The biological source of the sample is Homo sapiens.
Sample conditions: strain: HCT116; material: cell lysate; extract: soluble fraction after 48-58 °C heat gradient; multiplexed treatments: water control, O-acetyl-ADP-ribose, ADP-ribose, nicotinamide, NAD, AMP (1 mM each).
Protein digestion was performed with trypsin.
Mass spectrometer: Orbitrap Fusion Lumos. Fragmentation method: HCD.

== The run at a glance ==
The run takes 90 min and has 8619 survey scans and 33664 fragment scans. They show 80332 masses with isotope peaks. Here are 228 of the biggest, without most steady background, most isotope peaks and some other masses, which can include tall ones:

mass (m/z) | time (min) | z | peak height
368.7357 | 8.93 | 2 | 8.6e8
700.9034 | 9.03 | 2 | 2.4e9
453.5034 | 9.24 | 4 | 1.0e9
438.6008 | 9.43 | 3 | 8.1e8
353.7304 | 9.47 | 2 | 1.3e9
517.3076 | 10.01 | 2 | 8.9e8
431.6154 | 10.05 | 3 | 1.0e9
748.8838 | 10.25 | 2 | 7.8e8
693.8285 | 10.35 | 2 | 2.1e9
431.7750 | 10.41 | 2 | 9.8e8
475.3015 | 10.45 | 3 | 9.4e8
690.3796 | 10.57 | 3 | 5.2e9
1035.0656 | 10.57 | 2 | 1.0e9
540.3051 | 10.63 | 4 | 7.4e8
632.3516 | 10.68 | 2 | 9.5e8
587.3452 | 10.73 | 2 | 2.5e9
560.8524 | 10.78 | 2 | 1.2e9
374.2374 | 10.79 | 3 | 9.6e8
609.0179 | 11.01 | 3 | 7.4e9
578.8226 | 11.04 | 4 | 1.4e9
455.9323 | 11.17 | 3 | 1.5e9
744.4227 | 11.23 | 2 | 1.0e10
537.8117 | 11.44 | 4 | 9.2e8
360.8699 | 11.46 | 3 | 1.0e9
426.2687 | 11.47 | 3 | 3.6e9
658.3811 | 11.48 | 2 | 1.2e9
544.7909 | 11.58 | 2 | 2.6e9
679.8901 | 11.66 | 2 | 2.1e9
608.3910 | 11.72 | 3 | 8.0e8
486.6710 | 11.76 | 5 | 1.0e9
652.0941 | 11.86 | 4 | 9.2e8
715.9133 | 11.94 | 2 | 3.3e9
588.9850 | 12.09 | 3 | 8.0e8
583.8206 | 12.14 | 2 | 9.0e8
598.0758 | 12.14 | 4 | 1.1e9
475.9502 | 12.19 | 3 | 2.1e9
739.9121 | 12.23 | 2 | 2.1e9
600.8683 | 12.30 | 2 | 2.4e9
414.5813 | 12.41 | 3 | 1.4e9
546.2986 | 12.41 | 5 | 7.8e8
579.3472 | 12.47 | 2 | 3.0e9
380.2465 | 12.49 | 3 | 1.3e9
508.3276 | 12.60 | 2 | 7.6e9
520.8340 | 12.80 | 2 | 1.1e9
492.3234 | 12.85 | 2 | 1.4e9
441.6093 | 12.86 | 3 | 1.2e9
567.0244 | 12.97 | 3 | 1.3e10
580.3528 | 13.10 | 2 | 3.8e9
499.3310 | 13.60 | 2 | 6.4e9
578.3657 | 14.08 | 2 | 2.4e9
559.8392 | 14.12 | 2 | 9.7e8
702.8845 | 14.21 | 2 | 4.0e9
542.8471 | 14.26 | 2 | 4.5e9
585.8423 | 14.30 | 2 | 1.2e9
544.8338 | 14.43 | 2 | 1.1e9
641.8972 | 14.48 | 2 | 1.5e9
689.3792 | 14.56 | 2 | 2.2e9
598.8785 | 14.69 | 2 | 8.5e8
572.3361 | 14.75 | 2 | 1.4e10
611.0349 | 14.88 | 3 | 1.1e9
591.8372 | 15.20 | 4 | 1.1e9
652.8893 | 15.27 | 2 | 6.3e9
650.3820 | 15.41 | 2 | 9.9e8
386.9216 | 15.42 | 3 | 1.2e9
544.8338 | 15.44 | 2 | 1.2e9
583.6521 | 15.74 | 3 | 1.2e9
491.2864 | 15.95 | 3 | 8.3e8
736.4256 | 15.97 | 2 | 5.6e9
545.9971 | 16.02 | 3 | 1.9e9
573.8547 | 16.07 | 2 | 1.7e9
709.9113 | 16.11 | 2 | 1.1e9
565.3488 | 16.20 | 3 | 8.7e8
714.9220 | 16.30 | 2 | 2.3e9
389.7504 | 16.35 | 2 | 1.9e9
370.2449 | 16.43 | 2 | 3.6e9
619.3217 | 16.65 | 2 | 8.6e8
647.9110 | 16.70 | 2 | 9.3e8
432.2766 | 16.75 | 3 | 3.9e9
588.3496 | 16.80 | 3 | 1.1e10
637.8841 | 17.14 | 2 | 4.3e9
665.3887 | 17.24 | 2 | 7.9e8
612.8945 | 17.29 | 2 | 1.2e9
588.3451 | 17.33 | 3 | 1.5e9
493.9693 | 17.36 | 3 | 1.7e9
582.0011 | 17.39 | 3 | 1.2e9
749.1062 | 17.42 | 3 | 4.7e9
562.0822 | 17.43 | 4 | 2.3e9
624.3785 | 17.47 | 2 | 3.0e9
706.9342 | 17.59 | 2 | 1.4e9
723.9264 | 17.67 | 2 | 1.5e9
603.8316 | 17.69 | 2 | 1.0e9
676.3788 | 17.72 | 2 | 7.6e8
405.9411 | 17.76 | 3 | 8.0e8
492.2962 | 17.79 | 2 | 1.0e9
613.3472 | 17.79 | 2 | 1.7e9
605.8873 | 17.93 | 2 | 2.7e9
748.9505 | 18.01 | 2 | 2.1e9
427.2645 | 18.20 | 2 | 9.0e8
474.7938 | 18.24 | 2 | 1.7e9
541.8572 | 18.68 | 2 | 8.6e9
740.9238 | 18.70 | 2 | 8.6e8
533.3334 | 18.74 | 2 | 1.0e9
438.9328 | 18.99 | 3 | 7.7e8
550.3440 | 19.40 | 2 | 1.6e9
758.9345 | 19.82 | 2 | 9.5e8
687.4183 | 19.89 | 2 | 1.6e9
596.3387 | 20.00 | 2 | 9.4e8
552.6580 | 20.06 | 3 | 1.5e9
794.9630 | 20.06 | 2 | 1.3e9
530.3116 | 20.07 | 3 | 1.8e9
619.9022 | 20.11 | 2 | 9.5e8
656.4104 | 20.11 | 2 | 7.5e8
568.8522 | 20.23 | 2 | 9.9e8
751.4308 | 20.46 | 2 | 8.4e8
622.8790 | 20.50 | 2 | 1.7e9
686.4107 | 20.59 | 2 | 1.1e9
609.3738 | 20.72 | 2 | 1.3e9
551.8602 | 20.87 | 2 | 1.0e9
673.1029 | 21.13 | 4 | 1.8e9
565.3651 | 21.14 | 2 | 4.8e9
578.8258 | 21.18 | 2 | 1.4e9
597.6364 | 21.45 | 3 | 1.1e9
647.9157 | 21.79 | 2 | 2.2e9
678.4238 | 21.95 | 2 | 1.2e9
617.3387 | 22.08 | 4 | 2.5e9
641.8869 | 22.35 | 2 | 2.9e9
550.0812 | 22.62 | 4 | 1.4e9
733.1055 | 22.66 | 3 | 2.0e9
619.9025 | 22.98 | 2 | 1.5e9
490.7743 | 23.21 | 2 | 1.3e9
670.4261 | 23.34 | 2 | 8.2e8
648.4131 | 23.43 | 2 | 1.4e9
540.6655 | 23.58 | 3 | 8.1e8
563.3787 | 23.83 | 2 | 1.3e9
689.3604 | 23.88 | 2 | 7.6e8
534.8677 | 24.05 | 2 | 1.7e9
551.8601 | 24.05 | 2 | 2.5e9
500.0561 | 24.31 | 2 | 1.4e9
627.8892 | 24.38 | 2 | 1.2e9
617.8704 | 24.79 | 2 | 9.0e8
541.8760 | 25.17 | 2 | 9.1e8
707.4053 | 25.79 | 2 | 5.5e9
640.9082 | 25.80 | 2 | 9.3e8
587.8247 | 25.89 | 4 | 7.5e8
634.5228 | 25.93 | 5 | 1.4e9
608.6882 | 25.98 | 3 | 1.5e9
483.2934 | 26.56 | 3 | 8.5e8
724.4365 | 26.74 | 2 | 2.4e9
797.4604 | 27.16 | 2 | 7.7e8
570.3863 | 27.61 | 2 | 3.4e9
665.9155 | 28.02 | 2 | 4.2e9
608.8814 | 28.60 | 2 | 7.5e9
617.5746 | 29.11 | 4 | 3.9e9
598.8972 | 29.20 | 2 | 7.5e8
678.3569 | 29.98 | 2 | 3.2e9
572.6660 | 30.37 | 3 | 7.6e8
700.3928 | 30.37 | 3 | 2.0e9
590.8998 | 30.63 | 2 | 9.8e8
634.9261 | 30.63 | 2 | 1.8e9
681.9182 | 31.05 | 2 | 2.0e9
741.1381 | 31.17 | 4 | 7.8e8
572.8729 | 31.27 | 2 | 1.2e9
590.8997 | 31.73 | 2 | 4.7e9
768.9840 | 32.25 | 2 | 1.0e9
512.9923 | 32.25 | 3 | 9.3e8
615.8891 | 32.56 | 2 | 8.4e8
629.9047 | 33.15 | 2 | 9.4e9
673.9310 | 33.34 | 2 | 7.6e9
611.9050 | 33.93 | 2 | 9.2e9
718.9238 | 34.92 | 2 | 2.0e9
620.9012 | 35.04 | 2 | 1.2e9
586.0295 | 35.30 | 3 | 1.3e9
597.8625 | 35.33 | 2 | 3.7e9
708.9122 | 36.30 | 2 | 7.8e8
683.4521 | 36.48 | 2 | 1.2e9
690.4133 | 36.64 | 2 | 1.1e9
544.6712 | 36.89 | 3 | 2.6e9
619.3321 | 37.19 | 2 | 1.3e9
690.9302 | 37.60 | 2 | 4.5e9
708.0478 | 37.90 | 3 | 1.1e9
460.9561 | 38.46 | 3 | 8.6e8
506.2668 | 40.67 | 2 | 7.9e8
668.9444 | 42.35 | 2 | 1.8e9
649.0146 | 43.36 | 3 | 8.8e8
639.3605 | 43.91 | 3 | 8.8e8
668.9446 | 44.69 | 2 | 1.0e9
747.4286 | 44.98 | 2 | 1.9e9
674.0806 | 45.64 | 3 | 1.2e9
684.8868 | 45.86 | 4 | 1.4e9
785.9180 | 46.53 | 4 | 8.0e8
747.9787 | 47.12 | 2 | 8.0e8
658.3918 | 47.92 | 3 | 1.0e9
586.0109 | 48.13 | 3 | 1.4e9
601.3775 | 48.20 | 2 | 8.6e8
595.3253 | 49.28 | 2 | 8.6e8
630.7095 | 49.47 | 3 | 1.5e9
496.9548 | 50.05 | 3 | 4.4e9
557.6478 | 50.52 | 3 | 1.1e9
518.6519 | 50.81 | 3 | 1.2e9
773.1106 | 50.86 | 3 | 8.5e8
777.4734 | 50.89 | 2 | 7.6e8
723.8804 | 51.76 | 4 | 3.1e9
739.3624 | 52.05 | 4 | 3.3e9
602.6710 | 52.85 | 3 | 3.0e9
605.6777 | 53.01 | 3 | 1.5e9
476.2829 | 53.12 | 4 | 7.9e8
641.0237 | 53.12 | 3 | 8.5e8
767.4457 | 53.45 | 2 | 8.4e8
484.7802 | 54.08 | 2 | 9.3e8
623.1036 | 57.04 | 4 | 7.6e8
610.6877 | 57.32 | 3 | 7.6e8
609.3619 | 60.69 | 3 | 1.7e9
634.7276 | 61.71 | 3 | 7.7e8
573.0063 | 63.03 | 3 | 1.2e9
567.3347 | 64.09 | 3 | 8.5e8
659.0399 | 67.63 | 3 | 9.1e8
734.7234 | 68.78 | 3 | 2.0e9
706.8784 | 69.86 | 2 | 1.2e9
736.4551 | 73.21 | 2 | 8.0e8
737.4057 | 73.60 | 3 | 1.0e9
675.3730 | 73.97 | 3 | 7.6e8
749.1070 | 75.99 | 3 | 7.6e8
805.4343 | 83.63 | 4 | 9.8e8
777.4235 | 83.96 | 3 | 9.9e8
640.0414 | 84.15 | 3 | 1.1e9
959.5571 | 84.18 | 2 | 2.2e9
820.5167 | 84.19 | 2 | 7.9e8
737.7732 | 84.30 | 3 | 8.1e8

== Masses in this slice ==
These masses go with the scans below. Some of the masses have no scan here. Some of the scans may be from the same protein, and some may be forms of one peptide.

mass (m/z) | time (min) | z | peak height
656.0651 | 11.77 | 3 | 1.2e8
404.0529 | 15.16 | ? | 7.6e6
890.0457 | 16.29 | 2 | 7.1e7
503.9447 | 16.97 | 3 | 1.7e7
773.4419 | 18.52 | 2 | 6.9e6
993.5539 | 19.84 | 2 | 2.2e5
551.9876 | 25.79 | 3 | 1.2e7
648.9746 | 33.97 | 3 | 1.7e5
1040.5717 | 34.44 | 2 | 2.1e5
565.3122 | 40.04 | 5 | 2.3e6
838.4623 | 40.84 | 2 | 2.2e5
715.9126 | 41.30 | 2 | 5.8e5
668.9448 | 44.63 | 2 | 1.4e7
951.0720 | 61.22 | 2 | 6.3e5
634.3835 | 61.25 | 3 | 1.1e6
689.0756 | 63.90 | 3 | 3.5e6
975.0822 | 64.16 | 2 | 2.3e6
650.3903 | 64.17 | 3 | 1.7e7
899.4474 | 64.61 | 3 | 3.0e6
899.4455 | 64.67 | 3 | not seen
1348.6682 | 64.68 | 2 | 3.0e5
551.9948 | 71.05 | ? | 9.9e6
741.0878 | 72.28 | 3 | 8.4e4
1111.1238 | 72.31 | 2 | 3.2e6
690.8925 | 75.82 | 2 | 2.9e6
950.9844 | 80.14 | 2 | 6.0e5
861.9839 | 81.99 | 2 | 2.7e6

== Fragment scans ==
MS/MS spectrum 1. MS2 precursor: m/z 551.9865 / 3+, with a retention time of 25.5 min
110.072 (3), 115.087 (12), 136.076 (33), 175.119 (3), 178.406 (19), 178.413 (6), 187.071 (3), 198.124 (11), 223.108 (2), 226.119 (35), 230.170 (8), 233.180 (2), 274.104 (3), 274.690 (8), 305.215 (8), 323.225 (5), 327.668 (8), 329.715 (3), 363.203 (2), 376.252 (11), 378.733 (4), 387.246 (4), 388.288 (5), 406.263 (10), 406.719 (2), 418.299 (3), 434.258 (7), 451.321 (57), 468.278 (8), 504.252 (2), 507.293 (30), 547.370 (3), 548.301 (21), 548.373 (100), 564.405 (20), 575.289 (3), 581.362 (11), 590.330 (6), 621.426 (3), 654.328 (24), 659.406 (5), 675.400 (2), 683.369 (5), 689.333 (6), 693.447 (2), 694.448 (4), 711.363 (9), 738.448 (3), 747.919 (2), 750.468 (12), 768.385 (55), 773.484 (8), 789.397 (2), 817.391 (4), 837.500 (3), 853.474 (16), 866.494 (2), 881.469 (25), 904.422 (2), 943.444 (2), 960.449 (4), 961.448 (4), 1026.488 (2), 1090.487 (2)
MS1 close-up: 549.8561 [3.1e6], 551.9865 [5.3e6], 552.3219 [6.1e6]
Rank 1: [+304.2071]-ENYGLPQPK[+304.2071]
Probability correct: 99%
From: Mitotic checkpoint serine/threonine-protein kinase BUB1 (BUB1, O43683)
Fragment annotation: 451.32 (y1 +K[+304.2071]); 548.37 (y2 +P); 274.69 (y2++); 773.48 (y4 +PQ); 387.25 (y4++); 434.26 (b1 +[+304.2071]-E); 548.30 (b2 +N); 711.36 (b3 +Y); 768.39 (b4 +G); 881.47 (b5 +L); 659.41 (y3-NH3); 378.73 (y4-NH3++); 406.26 (a1); 683.37 (a3); 853.47 (a5); 198.12 (internal PQ-CO); 226.12 (internal PQ); 136.08 (immonium Y); 305.22 (cleaved tag)

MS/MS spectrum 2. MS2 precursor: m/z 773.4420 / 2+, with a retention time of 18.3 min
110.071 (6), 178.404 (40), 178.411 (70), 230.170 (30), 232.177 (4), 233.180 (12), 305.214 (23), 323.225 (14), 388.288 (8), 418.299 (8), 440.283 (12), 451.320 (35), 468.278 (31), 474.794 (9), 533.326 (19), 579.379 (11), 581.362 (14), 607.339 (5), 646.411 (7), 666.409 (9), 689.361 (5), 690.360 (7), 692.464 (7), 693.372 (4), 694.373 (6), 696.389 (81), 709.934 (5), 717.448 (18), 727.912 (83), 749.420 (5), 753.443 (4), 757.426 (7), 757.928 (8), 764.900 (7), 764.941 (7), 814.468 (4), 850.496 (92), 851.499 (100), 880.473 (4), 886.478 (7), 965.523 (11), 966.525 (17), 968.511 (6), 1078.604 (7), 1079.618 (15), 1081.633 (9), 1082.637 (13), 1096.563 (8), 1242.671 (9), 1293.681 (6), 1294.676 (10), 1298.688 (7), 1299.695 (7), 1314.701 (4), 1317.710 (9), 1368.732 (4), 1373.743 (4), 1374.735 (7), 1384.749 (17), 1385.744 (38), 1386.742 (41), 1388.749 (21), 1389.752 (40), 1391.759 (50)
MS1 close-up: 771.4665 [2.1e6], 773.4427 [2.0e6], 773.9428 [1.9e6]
Rank 1: [+304.2071]-YLDPSSQK[+304.2071]
Probability correct: 99%
From: N-alpha-acetyltransferase 15, NatA auxiliary subunit (NAA15, Q9BXJ9)
Fragment annotation: 451.32 (y1 +K[+304.2071]); 579.38 (y2 +Q); 666.41 (y3 +S); 753.44 (y4 +S); 850.50 (y5 +P); 965.52 (y6 +D); 1078.60 (y7 +L); 468.28 (b1 +[+304.2071]-Y); 581.36 (b2 +L); 696.39 (b3 +D); 880.47 (b5 +PS); 440.28 (a1); 305.21 (cleaved tag); 851.50 (y5 isotope)

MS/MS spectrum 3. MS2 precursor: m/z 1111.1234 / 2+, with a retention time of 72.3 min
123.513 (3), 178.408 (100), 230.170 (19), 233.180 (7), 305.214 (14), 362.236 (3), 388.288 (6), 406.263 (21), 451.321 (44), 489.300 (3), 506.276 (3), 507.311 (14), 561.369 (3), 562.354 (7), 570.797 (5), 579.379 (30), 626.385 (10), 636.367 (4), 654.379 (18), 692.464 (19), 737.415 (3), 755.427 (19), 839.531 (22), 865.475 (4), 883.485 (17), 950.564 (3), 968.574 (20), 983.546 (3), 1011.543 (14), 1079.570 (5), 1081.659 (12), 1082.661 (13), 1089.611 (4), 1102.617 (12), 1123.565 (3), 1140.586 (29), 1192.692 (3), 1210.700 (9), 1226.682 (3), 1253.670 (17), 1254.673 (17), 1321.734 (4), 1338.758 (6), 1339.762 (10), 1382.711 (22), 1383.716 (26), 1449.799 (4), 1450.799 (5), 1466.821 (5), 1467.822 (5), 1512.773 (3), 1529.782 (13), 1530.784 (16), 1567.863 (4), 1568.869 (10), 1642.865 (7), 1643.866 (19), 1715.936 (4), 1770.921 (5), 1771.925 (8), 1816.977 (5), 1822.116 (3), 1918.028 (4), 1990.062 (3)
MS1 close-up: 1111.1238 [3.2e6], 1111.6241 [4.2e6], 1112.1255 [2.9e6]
Rank 1: [+304.2071]-TTFTQQEIEFLQK[+304.2071]
Probability correct: 99%
From: Arf-GAP domain and FG repeat-containing protein 1 (AGFG1, P52594)
Fragment annotation: 451.32 (y1 +K[+304.2071]); 579.38 (y2 +Q); 692.46 (y3 +L); 839.53 (y4 +F); 968.57 (y5 +E); 1081.66 (y6 +I); 1210.70 (y7 +E); 1338.76 (y8 +Q); 1466.82 (y9 +Q); 1567.86 (y10 +T); 406.26 (b1 +[+304.2071]-T); 507.31 (b2 +T); 654.38 (b3 +F); 755.43 (b4 +T); 883.49 (b5 +Q); 1011.54 (b6 +Q); 1140.59 (b7 +E); 1253.67 (b8 +I); 1382.71 (b9 +E); 1529.78 (b10 +F); 1642.87 (b11 +L); 1770.92 (b12 +Q); 561.37 (y2-H2O); 562.35 (y2-NH3); 950.56 (y5-H2O); 1192.69 (y7-H2O); 1321.73 (y8-NH3); 1449.80 (y9-NH3); 489.30 (b2-H2O); 636.37 (b3-H2O); 737.42 (b4-H2O); 865.48 (b5-H2O); 1123.57 (b7-NH3); 626.39 (a3); 983.55 (a6); 1102.62 (prec-NH3++); 305.21 (cleaved tag); 1082.66 (y6 isotope); 1254.67 (b8 isotope); 1339.76 (y8 isotope); 1383.72 (b9 isotope); 1450.80 (y9-NH3 isotope); 1467.82 (y9 isotope); 1530.78 (b10 isotope); 1771.93 (b12 isotope)

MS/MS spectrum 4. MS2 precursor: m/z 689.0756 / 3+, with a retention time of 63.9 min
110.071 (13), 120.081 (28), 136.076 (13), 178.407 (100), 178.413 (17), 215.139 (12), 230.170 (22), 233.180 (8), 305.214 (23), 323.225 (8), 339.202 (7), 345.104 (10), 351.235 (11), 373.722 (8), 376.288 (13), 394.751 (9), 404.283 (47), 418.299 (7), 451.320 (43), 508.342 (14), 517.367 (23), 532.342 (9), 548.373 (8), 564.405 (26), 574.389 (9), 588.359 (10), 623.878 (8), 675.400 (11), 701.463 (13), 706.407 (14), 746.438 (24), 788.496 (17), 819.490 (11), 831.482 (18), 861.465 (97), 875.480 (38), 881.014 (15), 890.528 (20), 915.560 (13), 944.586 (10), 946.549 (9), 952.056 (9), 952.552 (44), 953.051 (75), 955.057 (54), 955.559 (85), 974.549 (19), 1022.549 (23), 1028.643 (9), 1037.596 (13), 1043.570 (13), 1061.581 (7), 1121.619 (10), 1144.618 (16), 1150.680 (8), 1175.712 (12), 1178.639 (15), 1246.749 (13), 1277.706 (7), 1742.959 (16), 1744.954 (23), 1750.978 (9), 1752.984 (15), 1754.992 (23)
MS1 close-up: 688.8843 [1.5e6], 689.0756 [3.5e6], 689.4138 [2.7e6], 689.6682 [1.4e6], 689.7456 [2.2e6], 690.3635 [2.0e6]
Rank 1: [+304.2071]-QLEAEFVGVSHLK[+304.2071]
Probability correct: 90%
From: RNA-binding protein NOB1 (NOB1, Q9ULX3)
Fragment annotation: 451.32 (y1 +K[+304.2071]); 564.41 (y2 +L); 701.46 (y3 +H); 351.24 (y3++); 788.50 (y4 +S); 394.75 (y4++); 944.59 (y6 +GV); 675.40 (b3 +[+304.2071]-QLE); 746.44 (b4 +A); 875.48 (b5 +E); 1022.55 (b6 +F); 1121.62 (b7 +V); 1178.64 (b8 +G); 1277.71 (b9 +V); 110.07 (immonium H); 120.08 (immonium F); 305.21 (cleaved tag)

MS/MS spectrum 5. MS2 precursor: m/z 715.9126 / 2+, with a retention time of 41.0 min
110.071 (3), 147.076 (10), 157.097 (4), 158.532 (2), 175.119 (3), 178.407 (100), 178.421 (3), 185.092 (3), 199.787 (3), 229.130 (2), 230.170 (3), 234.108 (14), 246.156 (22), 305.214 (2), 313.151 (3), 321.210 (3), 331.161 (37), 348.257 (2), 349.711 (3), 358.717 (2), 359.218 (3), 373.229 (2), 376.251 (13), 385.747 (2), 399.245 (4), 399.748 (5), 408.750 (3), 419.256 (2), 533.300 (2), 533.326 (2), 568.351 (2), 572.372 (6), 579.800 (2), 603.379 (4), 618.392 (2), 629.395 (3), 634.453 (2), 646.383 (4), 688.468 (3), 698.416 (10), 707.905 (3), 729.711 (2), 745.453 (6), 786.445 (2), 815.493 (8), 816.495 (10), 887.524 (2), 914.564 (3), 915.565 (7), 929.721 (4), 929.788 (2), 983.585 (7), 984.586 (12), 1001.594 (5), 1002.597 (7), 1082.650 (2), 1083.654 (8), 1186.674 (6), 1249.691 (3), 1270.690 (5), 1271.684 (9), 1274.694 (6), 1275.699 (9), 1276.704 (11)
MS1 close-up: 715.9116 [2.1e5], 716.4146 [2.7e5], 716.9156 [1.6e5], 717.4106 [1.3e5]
Rank 1: [+304.2071]-APVGSVVSVPSQ
Probability correct: 99%
From: Arf-GAP domain and FG repeat-containing protein 1 (AGFG1, P52594)
Fragment annotation: 147.08 (y1 +Q); 234.11 (y2 +S); 331.16 (y3 +P); 376.25 (b1 +[+304.2071]-A); 572.37 (b3 +PV); 629.40 (b4 +G); 815.49 (b6 +SV); 914.56 (b7 +V); 1001.59 (b8 +S); 313.15 (y3-H2O); 698.42 (b5-H2O); 983.59 (b8-H2O); 1082.65 (b9-H2O); 348.26 (a1); 305.21 (cleaved tag)

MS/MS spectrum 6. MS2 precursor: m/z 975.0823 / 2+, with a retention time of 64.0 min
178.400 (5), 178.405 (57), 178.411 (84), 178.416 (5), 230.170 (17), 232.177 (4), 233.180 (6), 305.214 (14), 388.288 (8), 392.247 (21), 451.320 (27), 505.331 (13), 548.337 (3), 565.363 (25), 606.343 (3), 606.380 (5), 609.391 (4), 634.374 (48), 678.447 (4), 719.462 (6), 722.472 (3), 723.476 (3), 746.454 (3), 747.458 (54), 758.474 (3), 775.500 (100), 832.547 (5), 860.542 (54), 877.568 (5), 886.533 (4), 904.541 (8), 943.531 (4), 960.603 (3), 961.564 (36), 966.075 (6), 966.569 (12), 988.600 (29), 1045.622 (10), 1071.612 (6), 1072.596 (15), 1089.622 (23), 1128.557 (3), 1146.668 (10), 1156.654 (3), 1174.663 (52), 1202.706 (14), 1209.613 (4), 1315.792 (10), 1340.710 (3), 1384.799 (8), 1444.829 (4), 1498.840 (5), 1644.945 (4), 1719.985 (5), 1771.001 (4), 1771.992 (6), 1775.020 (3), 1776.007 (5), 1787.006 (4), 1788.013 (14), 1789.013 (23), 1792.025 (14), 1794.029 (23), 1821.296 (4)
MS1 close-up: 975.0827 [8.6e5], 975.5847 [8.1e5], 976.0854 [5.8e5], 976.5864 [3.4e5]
Rank 1: [+304.2071]-SLELIQGEPLNK[+304.2071]
Probability correct: 99%
From: Ankyrin repeat and KH domain-containing protein 1 (ANKHD1, Q8IWZ3)
Fragment annotation: 451.32 (y1 +K[+304.2071]); 565.36 (y2 +N); 678.45 (y3 +L); 775.50 (y4 +P); 904.54 (y5 +E); 961.56 (y6 +G); 1089.62 (y7 +Q); 1202.71 (y8 +I); 1315.79 (y9 +L); 1444.83 (y10 +E); 392.25 (b1 +[+304.2071]-S); 505.33 (b2 +L); 634.37 (b3 +E); 747.46 (b4 +L); 860.54 (b5 +I); 988.60 (b6 +Q); 1045.62 (b7 +G); 1174.66 (b8 +E); 1384.80 (b10 +PL); 1498.84 (b11 +N); 548.34 (y2-NH3); 758.47 (y4-NH3); 886.53 (y5-H2O); 1071.61 (y7-H2O); 1072.60 (y7-NH3); 1156.65 (b8-H2O); 606.38 (a3); 719.46 (a4); 832.55 (a5); 960.60 (a6); 1146.67 (a8); 966.08 (prec-H2O++); 966.57 (prec-NH3++); 305.21 (cleaved tag)

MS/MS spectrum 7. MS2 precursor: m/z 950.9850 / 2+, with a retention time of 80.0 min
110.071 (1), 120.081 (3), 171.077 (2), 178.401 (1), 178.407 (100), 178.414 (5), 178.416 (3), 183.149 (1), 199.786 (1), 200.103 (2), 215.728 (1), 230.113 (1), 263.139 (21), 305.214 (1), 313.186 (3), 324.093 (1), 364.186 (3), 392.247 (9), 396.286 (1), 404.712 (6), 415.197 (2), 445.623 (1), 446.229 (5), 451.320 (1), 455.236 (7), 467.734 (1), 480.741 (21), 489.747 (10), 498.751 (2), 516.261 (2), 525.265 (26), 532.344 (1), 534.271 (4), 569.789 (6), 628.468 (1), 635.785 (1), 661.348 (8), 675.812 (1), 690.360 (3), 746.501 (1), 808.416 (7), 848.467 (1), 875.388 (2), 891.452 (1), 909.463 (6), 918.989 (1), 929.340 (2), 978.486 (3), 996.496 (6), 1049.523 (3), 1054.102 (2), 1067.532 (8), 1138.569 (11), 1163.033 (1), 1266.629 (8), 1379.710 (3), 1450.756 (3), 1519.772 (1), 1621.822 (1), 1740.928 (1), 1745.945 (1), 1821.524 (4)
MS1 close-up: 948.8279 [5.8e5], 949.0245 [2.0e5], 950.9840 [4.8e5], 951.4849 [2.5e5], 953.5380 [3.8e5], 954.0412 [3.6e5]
Rank 1: [+304.2071]-SPGDFTSAAQLASTPF
Probability correct: 99%
From: Mitotic checkpoint serine/threonine-protein kinase BUB1 (BUB1, O43683)
Fragment annotation: 263.14 (y2 +PF); 364.19 (y3 +T); 392.25 (b1 +[+304.2071]-S); 661.35 (b4 +PGD); 808.42 (b5 +F); 909.46 (b6 +T); 996.50 (b7 +S); 1067.53 (b8 +A); 1138.57 (b9 +A); 1266.63 (b10 +Q); 1379.71 (b11 +L); 1450.76 (b12 +A); 891.45 (b6-H2O); 978.49 (b7-H2O); 1049.52 (b8-H2O); 1519.77 (b13-H2O); 230.11 (internal SAA); 313.19 (internal AQL); 120.08 (immonium F); 305.21 (cleaved tag)

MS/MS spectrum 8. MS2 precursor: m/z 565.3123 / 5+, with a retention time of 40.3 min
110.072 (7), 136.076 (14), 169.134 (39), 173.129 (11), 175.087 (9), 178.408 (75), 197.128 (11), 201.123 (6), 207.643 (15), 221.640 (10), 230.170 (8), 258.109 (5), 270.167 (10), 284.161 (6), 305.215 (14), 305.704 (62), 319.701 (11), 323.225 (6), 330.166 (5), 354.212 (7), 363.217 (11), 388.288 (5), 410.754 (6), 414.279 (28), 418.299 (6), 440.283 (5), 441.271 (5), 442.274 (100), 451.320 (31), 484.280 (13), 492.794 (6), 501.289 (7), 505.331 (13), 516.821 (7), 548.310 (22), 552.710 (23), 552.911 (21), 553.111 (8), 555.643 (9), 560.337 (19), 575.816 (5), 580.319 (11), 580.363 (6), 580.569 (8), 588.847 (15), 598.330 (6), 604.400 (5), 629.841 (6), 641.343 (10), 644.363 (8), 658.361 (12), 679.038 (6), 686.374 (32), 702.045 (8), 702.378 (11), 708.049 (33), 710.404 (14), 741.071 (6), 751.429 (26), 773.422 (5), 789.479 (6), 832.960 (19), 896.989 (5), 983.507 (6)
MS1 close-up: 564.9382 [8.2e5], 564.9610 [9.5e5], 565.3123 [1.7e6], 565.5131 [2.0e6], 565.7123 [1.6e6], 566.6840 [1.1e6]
Rank 1: no reliable match

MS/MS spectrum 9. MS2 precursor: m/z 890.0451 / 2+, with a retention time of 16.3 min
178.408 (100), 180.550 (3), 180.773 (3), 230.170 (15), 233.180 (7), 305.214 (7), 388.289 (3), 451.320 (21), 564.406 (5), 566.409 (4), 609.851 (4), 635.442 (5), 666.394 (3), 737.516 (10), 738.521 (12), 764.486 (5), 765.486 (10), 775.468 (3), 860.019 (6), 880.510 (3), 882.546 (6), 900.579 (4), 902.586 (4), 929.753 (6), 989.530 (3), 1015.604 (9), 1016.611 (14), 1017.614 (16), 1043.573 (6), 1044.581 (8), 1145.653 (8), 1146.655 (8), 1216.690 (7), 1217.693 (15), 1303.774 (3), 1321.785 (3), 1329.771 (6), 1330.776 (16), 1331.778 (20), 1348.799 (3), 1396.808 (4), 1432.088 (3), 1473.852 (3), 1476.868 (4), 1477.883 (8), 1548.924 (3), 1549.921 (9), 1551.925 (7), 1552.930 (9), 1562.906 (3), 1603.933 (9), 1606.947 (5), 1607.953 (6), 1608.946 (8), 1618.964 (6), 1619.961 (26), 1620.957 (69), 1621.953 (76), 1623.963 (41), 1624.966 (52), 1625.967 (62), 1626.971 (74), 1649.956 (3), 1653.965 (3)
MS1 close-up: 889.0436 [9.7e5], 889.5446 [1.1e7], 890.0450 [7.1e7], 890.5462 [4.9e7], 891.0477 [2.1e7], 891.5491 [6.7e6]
Rank 1: [+304.2071]-K[+304.2071]YDEAIK[+304.2071]
Probability correct: 90%
From: N-alpha-acetyltransferase 15, NatA auxiliary subunit (NAA15, Q9BXJ9) (or a close relative)
Fragment annotation: 451.32 (y1 +K[+304.2071]); 564.41 (y2 +I); 635.44 (y3 +A); 764.49 (y4 +E); 737.52 (b1 +[+304.2071]-K[+304.2071]); 900.58 (b2 +Y); 1015.60 (b3 +D); 305.21 (cleaved tag)

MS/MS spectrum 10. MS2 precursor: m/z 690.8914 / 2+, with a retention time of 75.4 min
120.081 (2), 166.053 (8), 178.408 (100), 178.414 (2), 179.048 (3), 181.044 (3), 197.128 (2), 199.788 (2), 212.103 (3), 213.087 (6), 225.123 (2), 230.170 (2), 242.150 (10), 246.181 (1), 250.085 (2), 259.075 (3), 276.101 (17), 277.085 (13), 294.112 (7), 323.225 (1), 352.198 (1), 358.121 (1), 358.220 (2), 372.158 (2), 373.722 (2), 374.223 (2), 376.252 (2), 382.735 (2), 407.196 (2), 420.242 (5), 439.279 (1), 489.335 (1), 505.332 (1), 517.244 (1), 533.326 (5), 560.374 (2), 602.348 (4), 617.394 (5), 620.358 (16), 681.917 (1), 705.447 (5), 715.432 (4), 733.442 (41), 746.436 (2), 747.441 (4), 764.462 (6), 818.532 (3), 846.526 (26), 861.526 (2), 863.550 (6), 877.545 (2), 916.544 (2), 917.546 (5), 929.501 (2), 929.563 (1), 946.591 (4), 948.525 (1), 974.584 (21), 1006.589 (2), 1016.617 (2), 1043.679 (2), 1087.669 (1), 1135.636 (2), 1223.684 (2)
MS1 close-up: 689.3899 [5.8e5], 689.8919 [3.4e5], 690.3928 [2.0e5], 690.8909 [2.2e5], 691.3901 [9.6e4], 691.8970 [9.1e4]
Rank 1: [+304.2071]-DLSLLQIQM[+15.9949]
Probability correct: 99%
From: N-alpha-acetyltransferase 15, NatA auxiliary subunit (NAA15, Q9BXJ9) (or a close relative)
Fragment annotation: 166.05 (y1 +M[+15.9949]); 294.11 (y2 +Q); 407.20 (y3 +I); 420.24 (b1 +[+304.2071]-D); 533.33 (b2 +L); 620.36 (b3 +S); 733.44 (b4 +L); 846.53 (b5 +L); 974.58 (b6 +Q); 1087.67 (b7 +I); 276.10 (y2-H2O); 277.09 (y2-NH3); 517.24 (y4-H2O); 602.35 (b3-H2O); 715.43 (b4-H2O); 505.33 (a2); 705.45 (a4); 818.53 (a5); 946.59 (a6)

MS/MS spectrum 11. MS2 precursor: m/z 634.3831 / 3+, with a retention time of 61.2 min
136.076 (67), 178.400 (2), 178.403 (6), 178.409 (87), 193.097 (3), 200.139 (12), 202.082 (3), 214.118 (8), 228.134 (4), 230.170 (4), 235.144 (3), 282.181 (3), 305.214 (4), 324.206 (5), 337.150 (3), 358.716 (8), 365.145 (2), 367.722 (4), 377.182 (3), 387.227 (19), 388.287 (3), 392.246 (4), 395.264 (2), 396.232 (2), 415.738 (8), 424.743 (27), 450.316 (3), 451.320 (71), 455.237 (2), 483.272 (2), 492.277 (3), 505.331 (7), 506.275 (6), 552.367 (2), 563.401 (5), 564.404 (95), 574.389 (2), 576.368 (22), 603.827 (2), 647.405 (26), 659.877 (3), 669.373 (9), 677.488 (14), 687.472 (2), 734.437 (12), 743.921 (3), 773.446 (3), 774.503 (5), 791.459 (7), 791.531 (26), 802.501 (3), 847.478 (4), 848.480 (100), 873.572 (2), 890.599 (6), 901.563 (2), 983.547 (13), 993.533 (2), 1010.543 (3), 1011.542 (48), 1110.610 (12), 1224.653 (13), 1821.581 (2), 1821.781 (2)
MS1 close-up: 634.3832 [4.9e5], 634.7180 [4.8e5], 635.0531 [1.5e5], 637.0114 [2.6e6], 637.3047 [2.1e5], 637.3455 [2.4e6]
Rank 1: [+304.2071]-SLAASGGYVNIIK[+304.2071]
Probability correct: 99%
From: Ankyrin repeat and KH domain-containing protein 1 (ANKHD1, Q8IWZ3) (or a close relative)
Fragment annotation: 451.32 (y1 +K[+304.2071]); 564.40 (y2 +I); 677.49 (y3 +I); 791.53 (y4 +N); 890.60 (y5 +V); 392.25 (b1 +[+304.2071]-S); 505.33 (b2 +L); 576.37 (b3 +A); 647.41 (b4 +A); 734.44 (b5 +S); 791.46 (b6 +G); 848.48 (b7 +G); 1011.54 (b8 +Y); 1110.61 (b9 +V); 1224.65 (b10 +N); 774.50 (y4-NH3); 873.57 (y5-NH3); 773.45 (b6-H2O); 993.53 (b8-H2O); 983.55 (a8); 200.14 (internal NI-CO); 202.08 (internal SGG); 214.12 (internal VN); 228.13 (internal NI); 365.15 (internal SGGY); 377.18 (internal YVN); 136.08 (immonium Y); 305.21 (cleaved tag)

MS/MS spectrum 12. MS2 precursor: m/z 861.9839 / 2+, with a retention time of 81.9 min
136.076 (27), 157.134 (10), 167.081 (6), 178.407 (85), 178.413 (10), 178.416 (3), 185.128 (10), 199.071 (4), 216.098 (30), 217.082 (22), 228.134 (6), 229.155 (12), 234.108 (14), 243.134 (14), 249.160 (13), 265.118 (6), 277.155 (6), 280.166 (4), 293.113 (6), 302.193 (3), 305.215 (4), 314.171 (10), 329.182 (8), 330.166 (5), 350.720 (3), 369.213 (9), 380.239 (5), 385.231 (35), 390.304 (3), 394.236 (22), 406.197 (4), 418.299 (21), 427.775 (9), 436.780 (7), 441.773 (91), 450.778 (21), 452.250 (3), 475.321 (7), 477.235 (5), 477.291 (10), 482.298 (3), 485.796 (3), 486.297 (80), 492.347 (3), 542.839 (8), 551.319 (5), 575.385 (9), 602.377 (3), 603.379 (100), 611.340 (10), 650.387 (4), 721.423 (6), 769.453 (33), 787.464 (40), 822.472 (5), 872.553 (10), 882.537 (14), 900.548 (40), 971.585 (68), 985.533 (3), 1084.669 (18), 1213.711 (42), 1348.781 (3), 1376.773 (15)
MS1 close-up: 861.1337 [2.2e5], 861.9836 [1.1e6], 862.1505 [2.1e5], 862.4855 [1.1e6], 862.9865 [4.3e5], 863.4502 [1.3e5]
Rank 1: [+304.2071]-IGQPSIALEYINT
Probability correct: 99%
From: N-alpha-acetyltransferase 15, NatA auxiliary subunit (NAA15, Q9BXJ9)
Fragment annotation: 234.11 (y2 +NT); 418.30 (b1 +[+304.2071]-I); 475.32 (b2 +G); 603.38 (b3 +Q); 787.46 (b5 +PS); 900.55 (b6 +I); 971.59 (b7 +A); 1084.67 (b8 +L); 1213.71 (b9 +E); 1376.77 (b10 +Y); 216.10 (y2-H2O); 217.08 (y2-NH3); 329.18 (y3-H2O); 330.17 (y3-NH3); 769.45 (b5-H2O); 882.54 (b6-H2O); 390.30 (a1); 575.39 (a3); 872.55 (a6); 1348.78 (a10); 157.13 (internal IA-CO); 185.13 (internal IA); 228.13 (internal IN); 243.13 (internal LE); 249.16 (internal YI-CO); 265.12 (internal EY-CO); 277.16 (internal YI); 293.11 (internal EY); 314.17 (internal ALE); 369.21 (internal PSIA); 406.20 (internal LEY); 477.24 (internal ALEY); 482.30 (internal PSIAL); 611.34 (internal PSIALE); 136.08 (immonium Y); 305.22 (cleaved tag)

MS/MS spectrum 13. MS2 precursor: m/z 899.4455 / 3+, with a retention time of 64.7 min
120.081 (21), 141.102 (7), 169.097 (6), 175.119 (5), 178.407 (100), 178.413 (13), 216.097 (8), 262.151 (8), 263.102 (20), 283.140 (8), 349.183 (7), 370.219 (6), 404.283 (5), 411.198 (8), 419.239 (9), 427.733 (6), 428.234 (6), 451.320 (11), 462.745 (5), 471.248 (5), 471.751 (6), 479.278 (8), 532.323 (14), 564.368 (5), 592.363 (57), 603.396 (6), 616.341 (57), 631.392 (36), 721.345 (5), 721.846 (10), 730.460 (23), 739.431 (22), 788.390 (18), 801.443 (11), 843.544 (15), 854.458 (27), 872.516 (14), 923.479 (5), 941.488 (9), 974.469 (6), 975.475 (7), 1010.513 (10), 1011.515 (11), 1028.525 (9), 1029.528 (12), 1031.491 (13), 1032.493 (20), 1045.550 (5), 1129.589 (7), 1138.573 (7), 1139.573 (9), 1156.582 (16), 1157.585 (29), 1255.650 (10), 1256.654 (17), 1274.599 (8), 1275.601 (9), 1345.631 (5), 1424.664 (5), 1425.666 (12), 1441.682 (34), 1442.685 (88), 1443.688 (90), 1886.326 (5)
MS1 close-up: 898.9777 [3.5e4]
Rank 1: [+304.2071]-SSLFDSSQVPANQGWGDGPLSSR
Probability correct: 99%
From: Ankyrin repeat and KH domain-containing protein 1 (ANKHD1, Q8IWZ3)
Fragment annotation: 175.12 (y1 +R); 262.15 (y2 +S); 349.18 (y3 +S); 616.34 (y6 +GPL); 788.39 (y8 +GD); 974.47 (y9 +W); 1031.49 (y10 +G); 1441.68 (y14); 721.35 (y14++); 479.28 (b2 +[+304.2071]-SS); 592.36 (b3 +L); 739.43 (b4 +F); 854.46 (b5 +D); 941.49 (b6 +S); 1028.53 (b7 +S); 1156.58 (b8 +Q); 1255.65 (b9 +V); 1424.66 (y14-NH3); 923.48 (b6-H2O); 1010.51 (b7-H2O); 1138.57 (b8-H2O); 564.37 (a3); 283.14 (internal PAN); 411.20 (internal PANQ); 120.08 (immonium F); 975.48 (y9 isotope); 1011.52 (b7-H2O isotope); 1139.57 (b8-H2O isotope)

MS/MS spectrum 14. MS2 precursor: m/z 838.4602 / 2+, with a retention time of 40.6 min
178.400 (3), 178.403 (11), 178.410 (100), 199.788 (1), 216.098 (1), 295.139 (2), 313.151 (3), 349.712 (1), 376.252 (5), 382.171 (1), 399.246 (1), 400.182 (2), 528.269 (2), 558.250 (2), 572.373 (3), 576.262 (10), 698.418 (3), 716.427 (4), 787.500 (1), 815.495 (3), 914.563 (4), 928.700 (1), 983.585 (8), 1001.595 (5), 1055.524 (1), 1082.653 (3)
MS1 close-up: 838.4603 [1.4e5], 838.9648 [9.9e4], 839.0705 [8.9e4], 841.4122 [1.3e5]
Relative to scan 5, the neutral mass is about 245.10 Da heavier. Recurring here: that scan's b1, b3, b6, b7 and b8. Moved by the same mass: that scan's y3 to 576.26 (y6 here).
Rank 1: [+304.2071]-APVGSVVSVPSQSSA
Probability correct: 99%
From: Arf-GAP domain and FG repeat-containing protein 1 (AGFG1, P52594)
Fragment annotation: 576.26 (y6); 376.25 (b1 +[+304.2071]-A); 572.37 (b3 +PV); 716.43 (b5 +GS); 815.50 (b6 +V); 914.56 (b7 +V); 1001.60 (b8 +S); 558.25 (y6-H2O); 698.42 (b5-H2O); 983.59 (b8-H2O); 1082.65 (b9-H2O); 787.50 (a6); 295.14 (internal PSQ-H2O); 313.15 (internal PSQ); 400.18 (internal PSQS)

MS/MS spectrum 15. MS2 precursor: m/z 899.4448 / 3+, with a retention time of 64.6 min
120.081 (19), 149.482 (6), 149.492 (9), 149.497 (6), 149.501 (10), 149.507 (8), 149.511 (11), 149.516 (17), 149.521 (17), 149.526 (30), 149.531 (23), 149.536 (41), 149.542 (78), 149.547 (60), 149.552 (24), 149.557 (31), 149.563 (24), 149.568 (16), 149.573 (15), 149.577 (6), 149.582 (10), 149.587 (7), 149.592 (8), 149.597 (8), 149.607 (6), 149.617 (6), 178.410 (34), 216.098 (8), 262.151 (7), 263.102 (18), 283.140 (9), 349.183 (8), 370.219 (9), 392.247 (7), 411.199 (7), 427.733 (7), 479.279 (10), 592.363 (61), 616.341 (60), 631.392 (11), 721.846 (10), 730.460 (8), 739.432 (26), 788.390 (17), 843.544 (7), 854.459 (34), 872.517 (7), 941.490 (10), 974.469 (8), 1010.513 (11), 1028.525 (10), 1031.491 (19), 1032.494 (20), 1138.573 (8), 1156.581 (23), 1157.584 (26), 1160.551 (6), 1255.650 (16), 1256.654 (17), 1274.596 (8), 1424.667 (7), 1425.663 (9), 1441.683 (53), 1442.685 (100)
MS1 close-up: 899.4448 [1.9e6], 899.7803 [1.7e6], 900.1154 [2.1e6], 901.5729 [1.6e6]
The same precursor as scan 13 and at about the same time. The peaks in common include that scan's b9, y2, y3, y6, y8, y9, y10 and y14.
Rank 1: [+304.2071]-SSLFDSSQVPANQGWGDGPLSSR
Probability correct: 99%
From: Ankyrin repeat and KH domain-containing protein 1 (ANKHD1, Q8IWZ3)
Fragment annotation: 262.15 (y2 +SR); 349.18 (y3 +S); 616.34 (y6 +GPL); 788.39 (y8 +GD); 974.47 (y9 +W); 1031.49 (y10 +G); 1441.68 (y14); 392.25 (b1 +[+304.2071]-S); 479.28 (b2 +S); 592.36 (b3 +L); 739.43 (b4 +F); 854.46 (b5 +D); 941.49 (b6 +S); 1028.53 (b7 +S); 1156.58 (b8 +Q); 1255.65 (b9 +V); 1424.67 (y14-NH3); 1010.51 (b7-H2O); 1138.57 (b8-H2O); 283.14 (internal PAN); 411.20 (internal PANQ); 120.08 (immonium F); 1032.49 (y10 isotope); 1157.58 (b8 isotope); 1256.65 (b9 isotope); 1425.66 (y14-NH3 isotope)

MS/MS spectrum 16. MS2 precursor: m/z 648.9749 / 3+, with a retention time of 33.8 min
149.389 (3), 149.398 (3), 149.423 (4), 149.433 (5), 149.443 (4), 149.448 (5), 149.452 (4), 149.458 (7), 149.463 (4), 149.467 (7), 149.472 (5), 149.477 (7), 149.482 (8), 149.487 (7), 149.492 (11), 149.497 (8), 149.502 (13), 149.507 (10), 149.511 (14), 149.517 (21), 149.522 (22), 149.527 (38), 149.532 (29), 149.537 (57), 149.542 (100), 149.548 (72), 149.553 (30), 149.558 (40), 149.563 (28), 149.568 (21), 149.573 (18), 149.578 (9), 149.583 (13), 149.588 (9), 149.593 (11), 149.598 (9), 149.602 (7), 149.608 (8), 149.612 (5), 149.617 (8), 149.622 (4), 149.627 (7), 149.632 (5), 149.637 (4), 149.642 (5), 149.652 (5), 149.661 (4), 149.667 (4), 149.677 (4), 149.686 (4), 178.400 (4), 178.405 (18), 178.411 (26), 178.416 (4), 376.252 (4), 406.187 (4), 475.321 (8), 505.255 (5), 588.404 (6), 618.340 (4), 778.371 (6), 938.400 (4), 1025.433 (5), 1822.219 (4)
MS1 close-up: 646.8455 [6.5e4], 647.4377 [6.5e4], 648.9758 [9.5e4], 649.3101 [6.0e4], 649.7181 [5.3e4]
Rank 1: [+304.2071]-AVLDGC[+57.0215]SC[+57.0215]C[+57.0215]LVC[+57.0215]AR
Probability correct: 90%
From: CCN family member 3 (CCN3, P48745)
Fragment annotation: 406.19 (y3 +C[+57.0215]AR); 505.26 (y4 +V); 618.34 (y5 +L); 778.37 (y6 +C[+57.0215]); 938.40 (y7 +C[+57.0215]); 1025.43 (y8 +S); 376.25 (b1 +[+304.2071]-A); 475.32 (b2 +V); 588.40 (b3 +L)

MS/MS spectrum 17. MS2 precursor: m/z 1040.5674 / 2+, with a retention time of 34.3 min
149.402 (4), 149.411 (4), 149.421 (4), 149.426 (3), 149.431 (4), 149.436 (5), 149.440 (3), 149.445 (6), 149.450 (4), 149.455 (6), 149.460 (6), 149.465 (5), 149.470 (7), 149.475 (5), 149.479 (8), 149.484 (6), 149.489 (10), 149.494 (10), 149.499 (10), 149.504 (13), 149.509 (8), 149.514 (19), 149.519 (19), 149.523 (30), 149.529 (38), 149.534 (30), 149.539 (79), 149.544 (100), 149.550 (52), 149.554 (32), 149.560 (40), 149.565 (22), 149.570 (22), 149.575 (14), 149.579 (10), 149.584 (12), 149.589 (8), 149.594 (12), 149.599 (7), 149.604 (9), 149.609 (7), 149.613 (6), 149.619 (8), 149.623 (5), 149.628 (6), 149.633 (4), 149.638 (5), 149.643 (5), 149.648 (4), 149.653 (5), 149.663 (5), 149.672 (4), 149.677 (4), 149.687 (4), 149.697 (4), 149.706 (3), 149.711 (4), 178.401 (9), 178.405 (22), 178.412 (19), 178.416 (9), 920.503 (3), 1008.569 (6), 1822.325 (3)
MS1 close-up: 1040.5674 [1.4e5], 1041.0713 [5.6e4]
Rank 1: [+304.2071]-AQTVTDSM[+15.9949]FAVASK[+304.2071]
Probability correct: 60%
From: Mitotic checkpoint serine/threonine-protein kinase BUB1 (BUB1, O43683), if the peptide is right
Fragment annotation: 920.50 (b6); 1008.57 (prec-CH4SO++)

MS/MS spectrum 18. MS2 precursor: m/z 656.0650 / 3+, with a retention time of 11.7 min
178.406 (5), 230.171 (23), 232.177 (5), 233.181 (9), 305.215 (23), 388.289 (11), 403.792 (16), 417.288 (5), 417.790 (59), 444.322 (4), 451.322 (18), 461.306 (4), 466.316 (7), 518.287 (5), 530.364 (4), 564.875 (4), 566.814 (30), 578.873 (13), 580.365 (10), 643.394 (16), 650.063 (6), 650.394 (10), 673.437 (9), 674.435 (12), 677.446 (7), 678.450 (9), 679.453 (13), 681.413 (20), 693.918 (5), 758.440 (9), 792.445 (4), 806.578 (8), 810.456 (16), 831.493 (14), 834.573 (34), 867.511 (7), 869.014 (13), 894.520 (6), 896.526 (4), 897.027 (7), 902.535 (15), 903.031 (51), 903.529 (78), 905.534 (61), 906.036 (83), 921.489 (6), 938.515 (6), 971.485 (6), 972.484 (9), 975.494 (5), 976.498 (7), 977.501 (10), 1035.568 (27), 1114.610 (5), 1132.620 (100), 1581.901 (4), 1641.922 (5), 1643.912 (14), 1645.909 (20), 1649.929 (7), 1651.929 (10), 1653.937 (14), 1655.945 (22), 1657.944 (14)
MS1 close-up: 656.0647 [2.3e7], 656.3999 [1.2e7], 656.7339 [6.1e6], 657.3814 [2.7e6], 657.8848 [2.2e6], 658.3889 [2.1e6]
Rank 1: [+304.2071]-PK[+304.2071]PPQETEK[+304.2071]
Probability correct: 99%
From: RNA-binding protein NOB1 (NOB1, Q9ULX3)
Fragment annotation: 451.32 (y1 +K[+304.2071]); 580.37 (y2 +E); 681.41 (y3 +T); 810.46 (y4 +E); 938.52 (y5 +Q); 1035.57 (y6 +P); 518.29 (y6++); 1132.62 (y7 +P); 566.81 (y7++); 834.57 (b2 +[+304.2071]-PK[+304.2071]); 417.79 (b2++); 466.32 (b3++ +P); 578.87 (b5++ +PQ); 643.39 (b6++ +E); 693.92 (b7++ +T); 758.44 (b8++ +E); 792.45 (y4-H2O); 921.49 (y5-NH3); 1114.61 (y7-H2O); 806.58 (a2); 650.06 (prec-H2O+++); 650.39 (prec-NH3+++); 305.22 (cleaved tag)

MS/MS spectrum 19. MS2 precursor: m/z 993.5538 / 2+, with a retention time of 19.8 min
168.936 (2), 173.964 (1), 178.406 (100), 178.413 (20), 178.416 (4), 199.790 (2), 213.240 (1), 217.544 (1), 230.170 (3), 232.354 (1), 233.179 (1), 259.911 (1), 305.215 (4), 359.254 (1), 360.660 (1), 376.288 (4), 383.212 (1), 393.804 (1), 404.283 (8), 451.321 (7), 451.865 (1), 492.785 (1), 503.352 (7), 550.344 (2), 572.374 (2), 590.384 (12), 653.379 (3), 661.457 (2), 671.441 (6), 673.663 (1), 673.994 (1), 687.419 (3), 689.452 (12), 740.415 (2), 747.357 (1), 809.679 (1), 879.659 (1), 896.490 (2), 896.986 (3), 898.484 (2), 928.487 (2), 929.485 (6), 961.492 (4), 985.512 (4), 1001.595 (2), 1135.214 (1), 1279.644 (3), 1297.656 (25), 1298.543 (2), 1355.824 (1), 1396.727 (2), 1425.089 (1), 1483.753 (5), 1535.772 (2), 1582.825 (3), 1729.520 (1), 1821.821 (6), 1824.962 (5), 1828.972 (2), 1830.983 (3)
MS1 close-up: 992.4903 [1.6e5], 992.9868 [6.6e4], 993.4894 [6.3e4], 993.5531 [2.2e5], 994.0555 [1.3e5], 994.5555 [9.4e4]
Rank 1: [+304.2071]-VVSVPSQSSASSDK[+304.2071]
Probability correct: 99%
From: Arf-GAP domain and FG repeat-containing protein 1 (AGFG1, P52594)
Fragment annotation: 451.32 (y1 +K[+304.2071]); 653.38 (y3 +SD); 740.42 (y4 +S); 898.48 (y6 +SA); 985.51 (y7 +S); 1297.66 (y10 +PSQ); 1396.73 (y11 +V); 1483.75 (y12 +S); 1582.83 (y13 +V); 404.28 (b1 +[+304.2071]-V); 503.35 (b2 +V); 590.38 (b3 +S); 689.45 (b4 +V); 1001.60 (b7 +PSQ); 1279.64 (y10-H2O); 572.37 (b3-H2O); 671.44 (b4-H2O); 376.29 (a1); 661.46 (a4); 305.22 (cleaved tag)

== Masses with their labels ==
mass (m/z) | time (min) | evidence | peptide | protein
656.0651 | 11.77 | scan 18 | [+304.2071]-PK[+304.2071]PPQETEK[+304.2071] | NOB1
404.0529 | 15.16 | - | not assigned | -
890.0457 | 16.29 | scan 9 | [+304.2071]-K[+304.2071]YDEAIK[+304.2071] | NAA15 (or a close relative)
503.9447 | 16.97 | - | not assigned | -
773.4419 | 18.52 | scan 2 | [+304.2071]-YLDPSSQK[+304.2071] | NAA15
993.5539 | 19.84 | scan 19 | [+304.2071]-VVSVPSQSSASSDK[+304.2071] | AGFG1
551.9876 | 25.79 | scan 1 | [+304.2071]-ENYGLPQPK[+304.2071] | BUB1
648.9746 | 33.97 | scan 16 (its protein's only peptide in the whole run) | [+304.2071]-AVLDGC[+57.0215]SC[+57.0215]C[+57.0215]LVC[+57.0215]AR | CCN3 (rests on one peptide)
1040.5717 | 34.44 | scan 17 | [+304.2071]-AQTVTDSM[+15.9949]FAVASK[+304.2071] (uncertain) | BUB1, if the peptide is right
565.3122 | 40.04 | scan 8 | not assigned | -
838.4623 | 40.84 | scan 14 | [+304.2071]-APVGSVVSVPSQSSA | AGFG1
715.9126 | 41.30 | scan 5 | [+304.2071]-APVGSVVSVPSQ | AGFG1
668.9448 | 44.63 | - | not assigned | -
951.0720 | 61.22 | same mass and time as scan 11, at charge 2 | [+304.2071]-SLAASGGYVNIIK[+304.2071] | ANKHD1 (or a close relative)
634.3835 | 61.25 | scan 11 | [+304.2071]-SLAASGGYVNIIK[+304.2071] | ANKHD1 (or a close relative)
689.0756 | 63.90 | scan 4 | [+304.2071]-QLEAEFVGVSHLK[+304.2071] | NOB1
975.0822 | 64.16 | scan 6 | [+304.2071]-SLELIQGEPLNK[+304.2071] | ANKHD1
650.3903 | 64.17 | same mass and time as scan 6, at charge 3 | [+304.2071]-SLELIQGEPLNK[+304.2071] | ANKHD1
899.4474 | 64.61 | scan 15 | [+304.2071]-SSLFDSSQVPANQGWGDGPLSSR | ANKHD1
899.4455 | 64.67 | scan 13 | [+304.2071]-SSLFDSSQVPANQGWGDGPLSSR | ANKHD1
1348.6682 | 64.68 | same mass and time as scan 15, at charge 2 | [+304.2071]-SSLFDSSQVPANQGWGDGPLSSR | ANKHD1
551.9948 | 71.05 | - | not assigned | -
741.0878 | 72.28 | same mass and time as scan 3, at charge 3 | [+304.2071]-TTFTQQEIEFLQK[+304.2071] | AGFG1
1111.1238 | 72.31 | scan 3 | [+304.2071]-TTFTQQEIEFLQK[+304.2071] | AGFG1
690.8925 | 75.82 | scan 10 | [+304.2071]-DLSLLQIQM[+15.9949] | NAA15 (or a close relative)
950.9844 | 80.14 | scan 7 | [+304.2071]-SPGDFTSAAQLASTPF | BUB1
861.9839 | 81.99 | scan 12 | [+304.2071]-IGQPSIALEYINT | NAA15

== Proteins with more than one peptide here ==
- Scans 1 and 7: 2 peptides of Mitotic checkpoint serine/threonine-protein kinase BUB1 (BUB1, O43683). These scans cover residues 536-544 and 596-611 of its 1085 residues. Scan 17 may belong here too.
- Scans 2, 9, 10 and 12: 4 peptides of N-alpha-acetyltransferase 15, NatA auxiliary subunit (NAA15, Q9BXJ9). These scans cover residues 95-101, 119-127, 387-399 and 774-781 of its 866 residues. 2 of the peptides could also come from a close relative.
- Scans 3, 5, 14 and 19: 4 peptides of Arf-GAP domain and FG repeat-containing protein 1 (AGFG1, P52594). These scans cover residues 71-83 and 355-373 of its 562 residues.
- Scans 4 and 18: 2 peptides of RNA-binding protein NOB1 (NOB1, Q9ULX3). These scans cover residues 92-104 and 134-142 of its 412 residues.
- Scans 6, 11, 13 and 15: 3 peptides of Ankyrin repeat and KH domain-containing protein 1 (ANKHD1, Q8IWZ3). These scans cover residues 803-814, 1160-1172 and 2214-2236 of its 2542 residues. 1 of the peptides could also come from a close relative.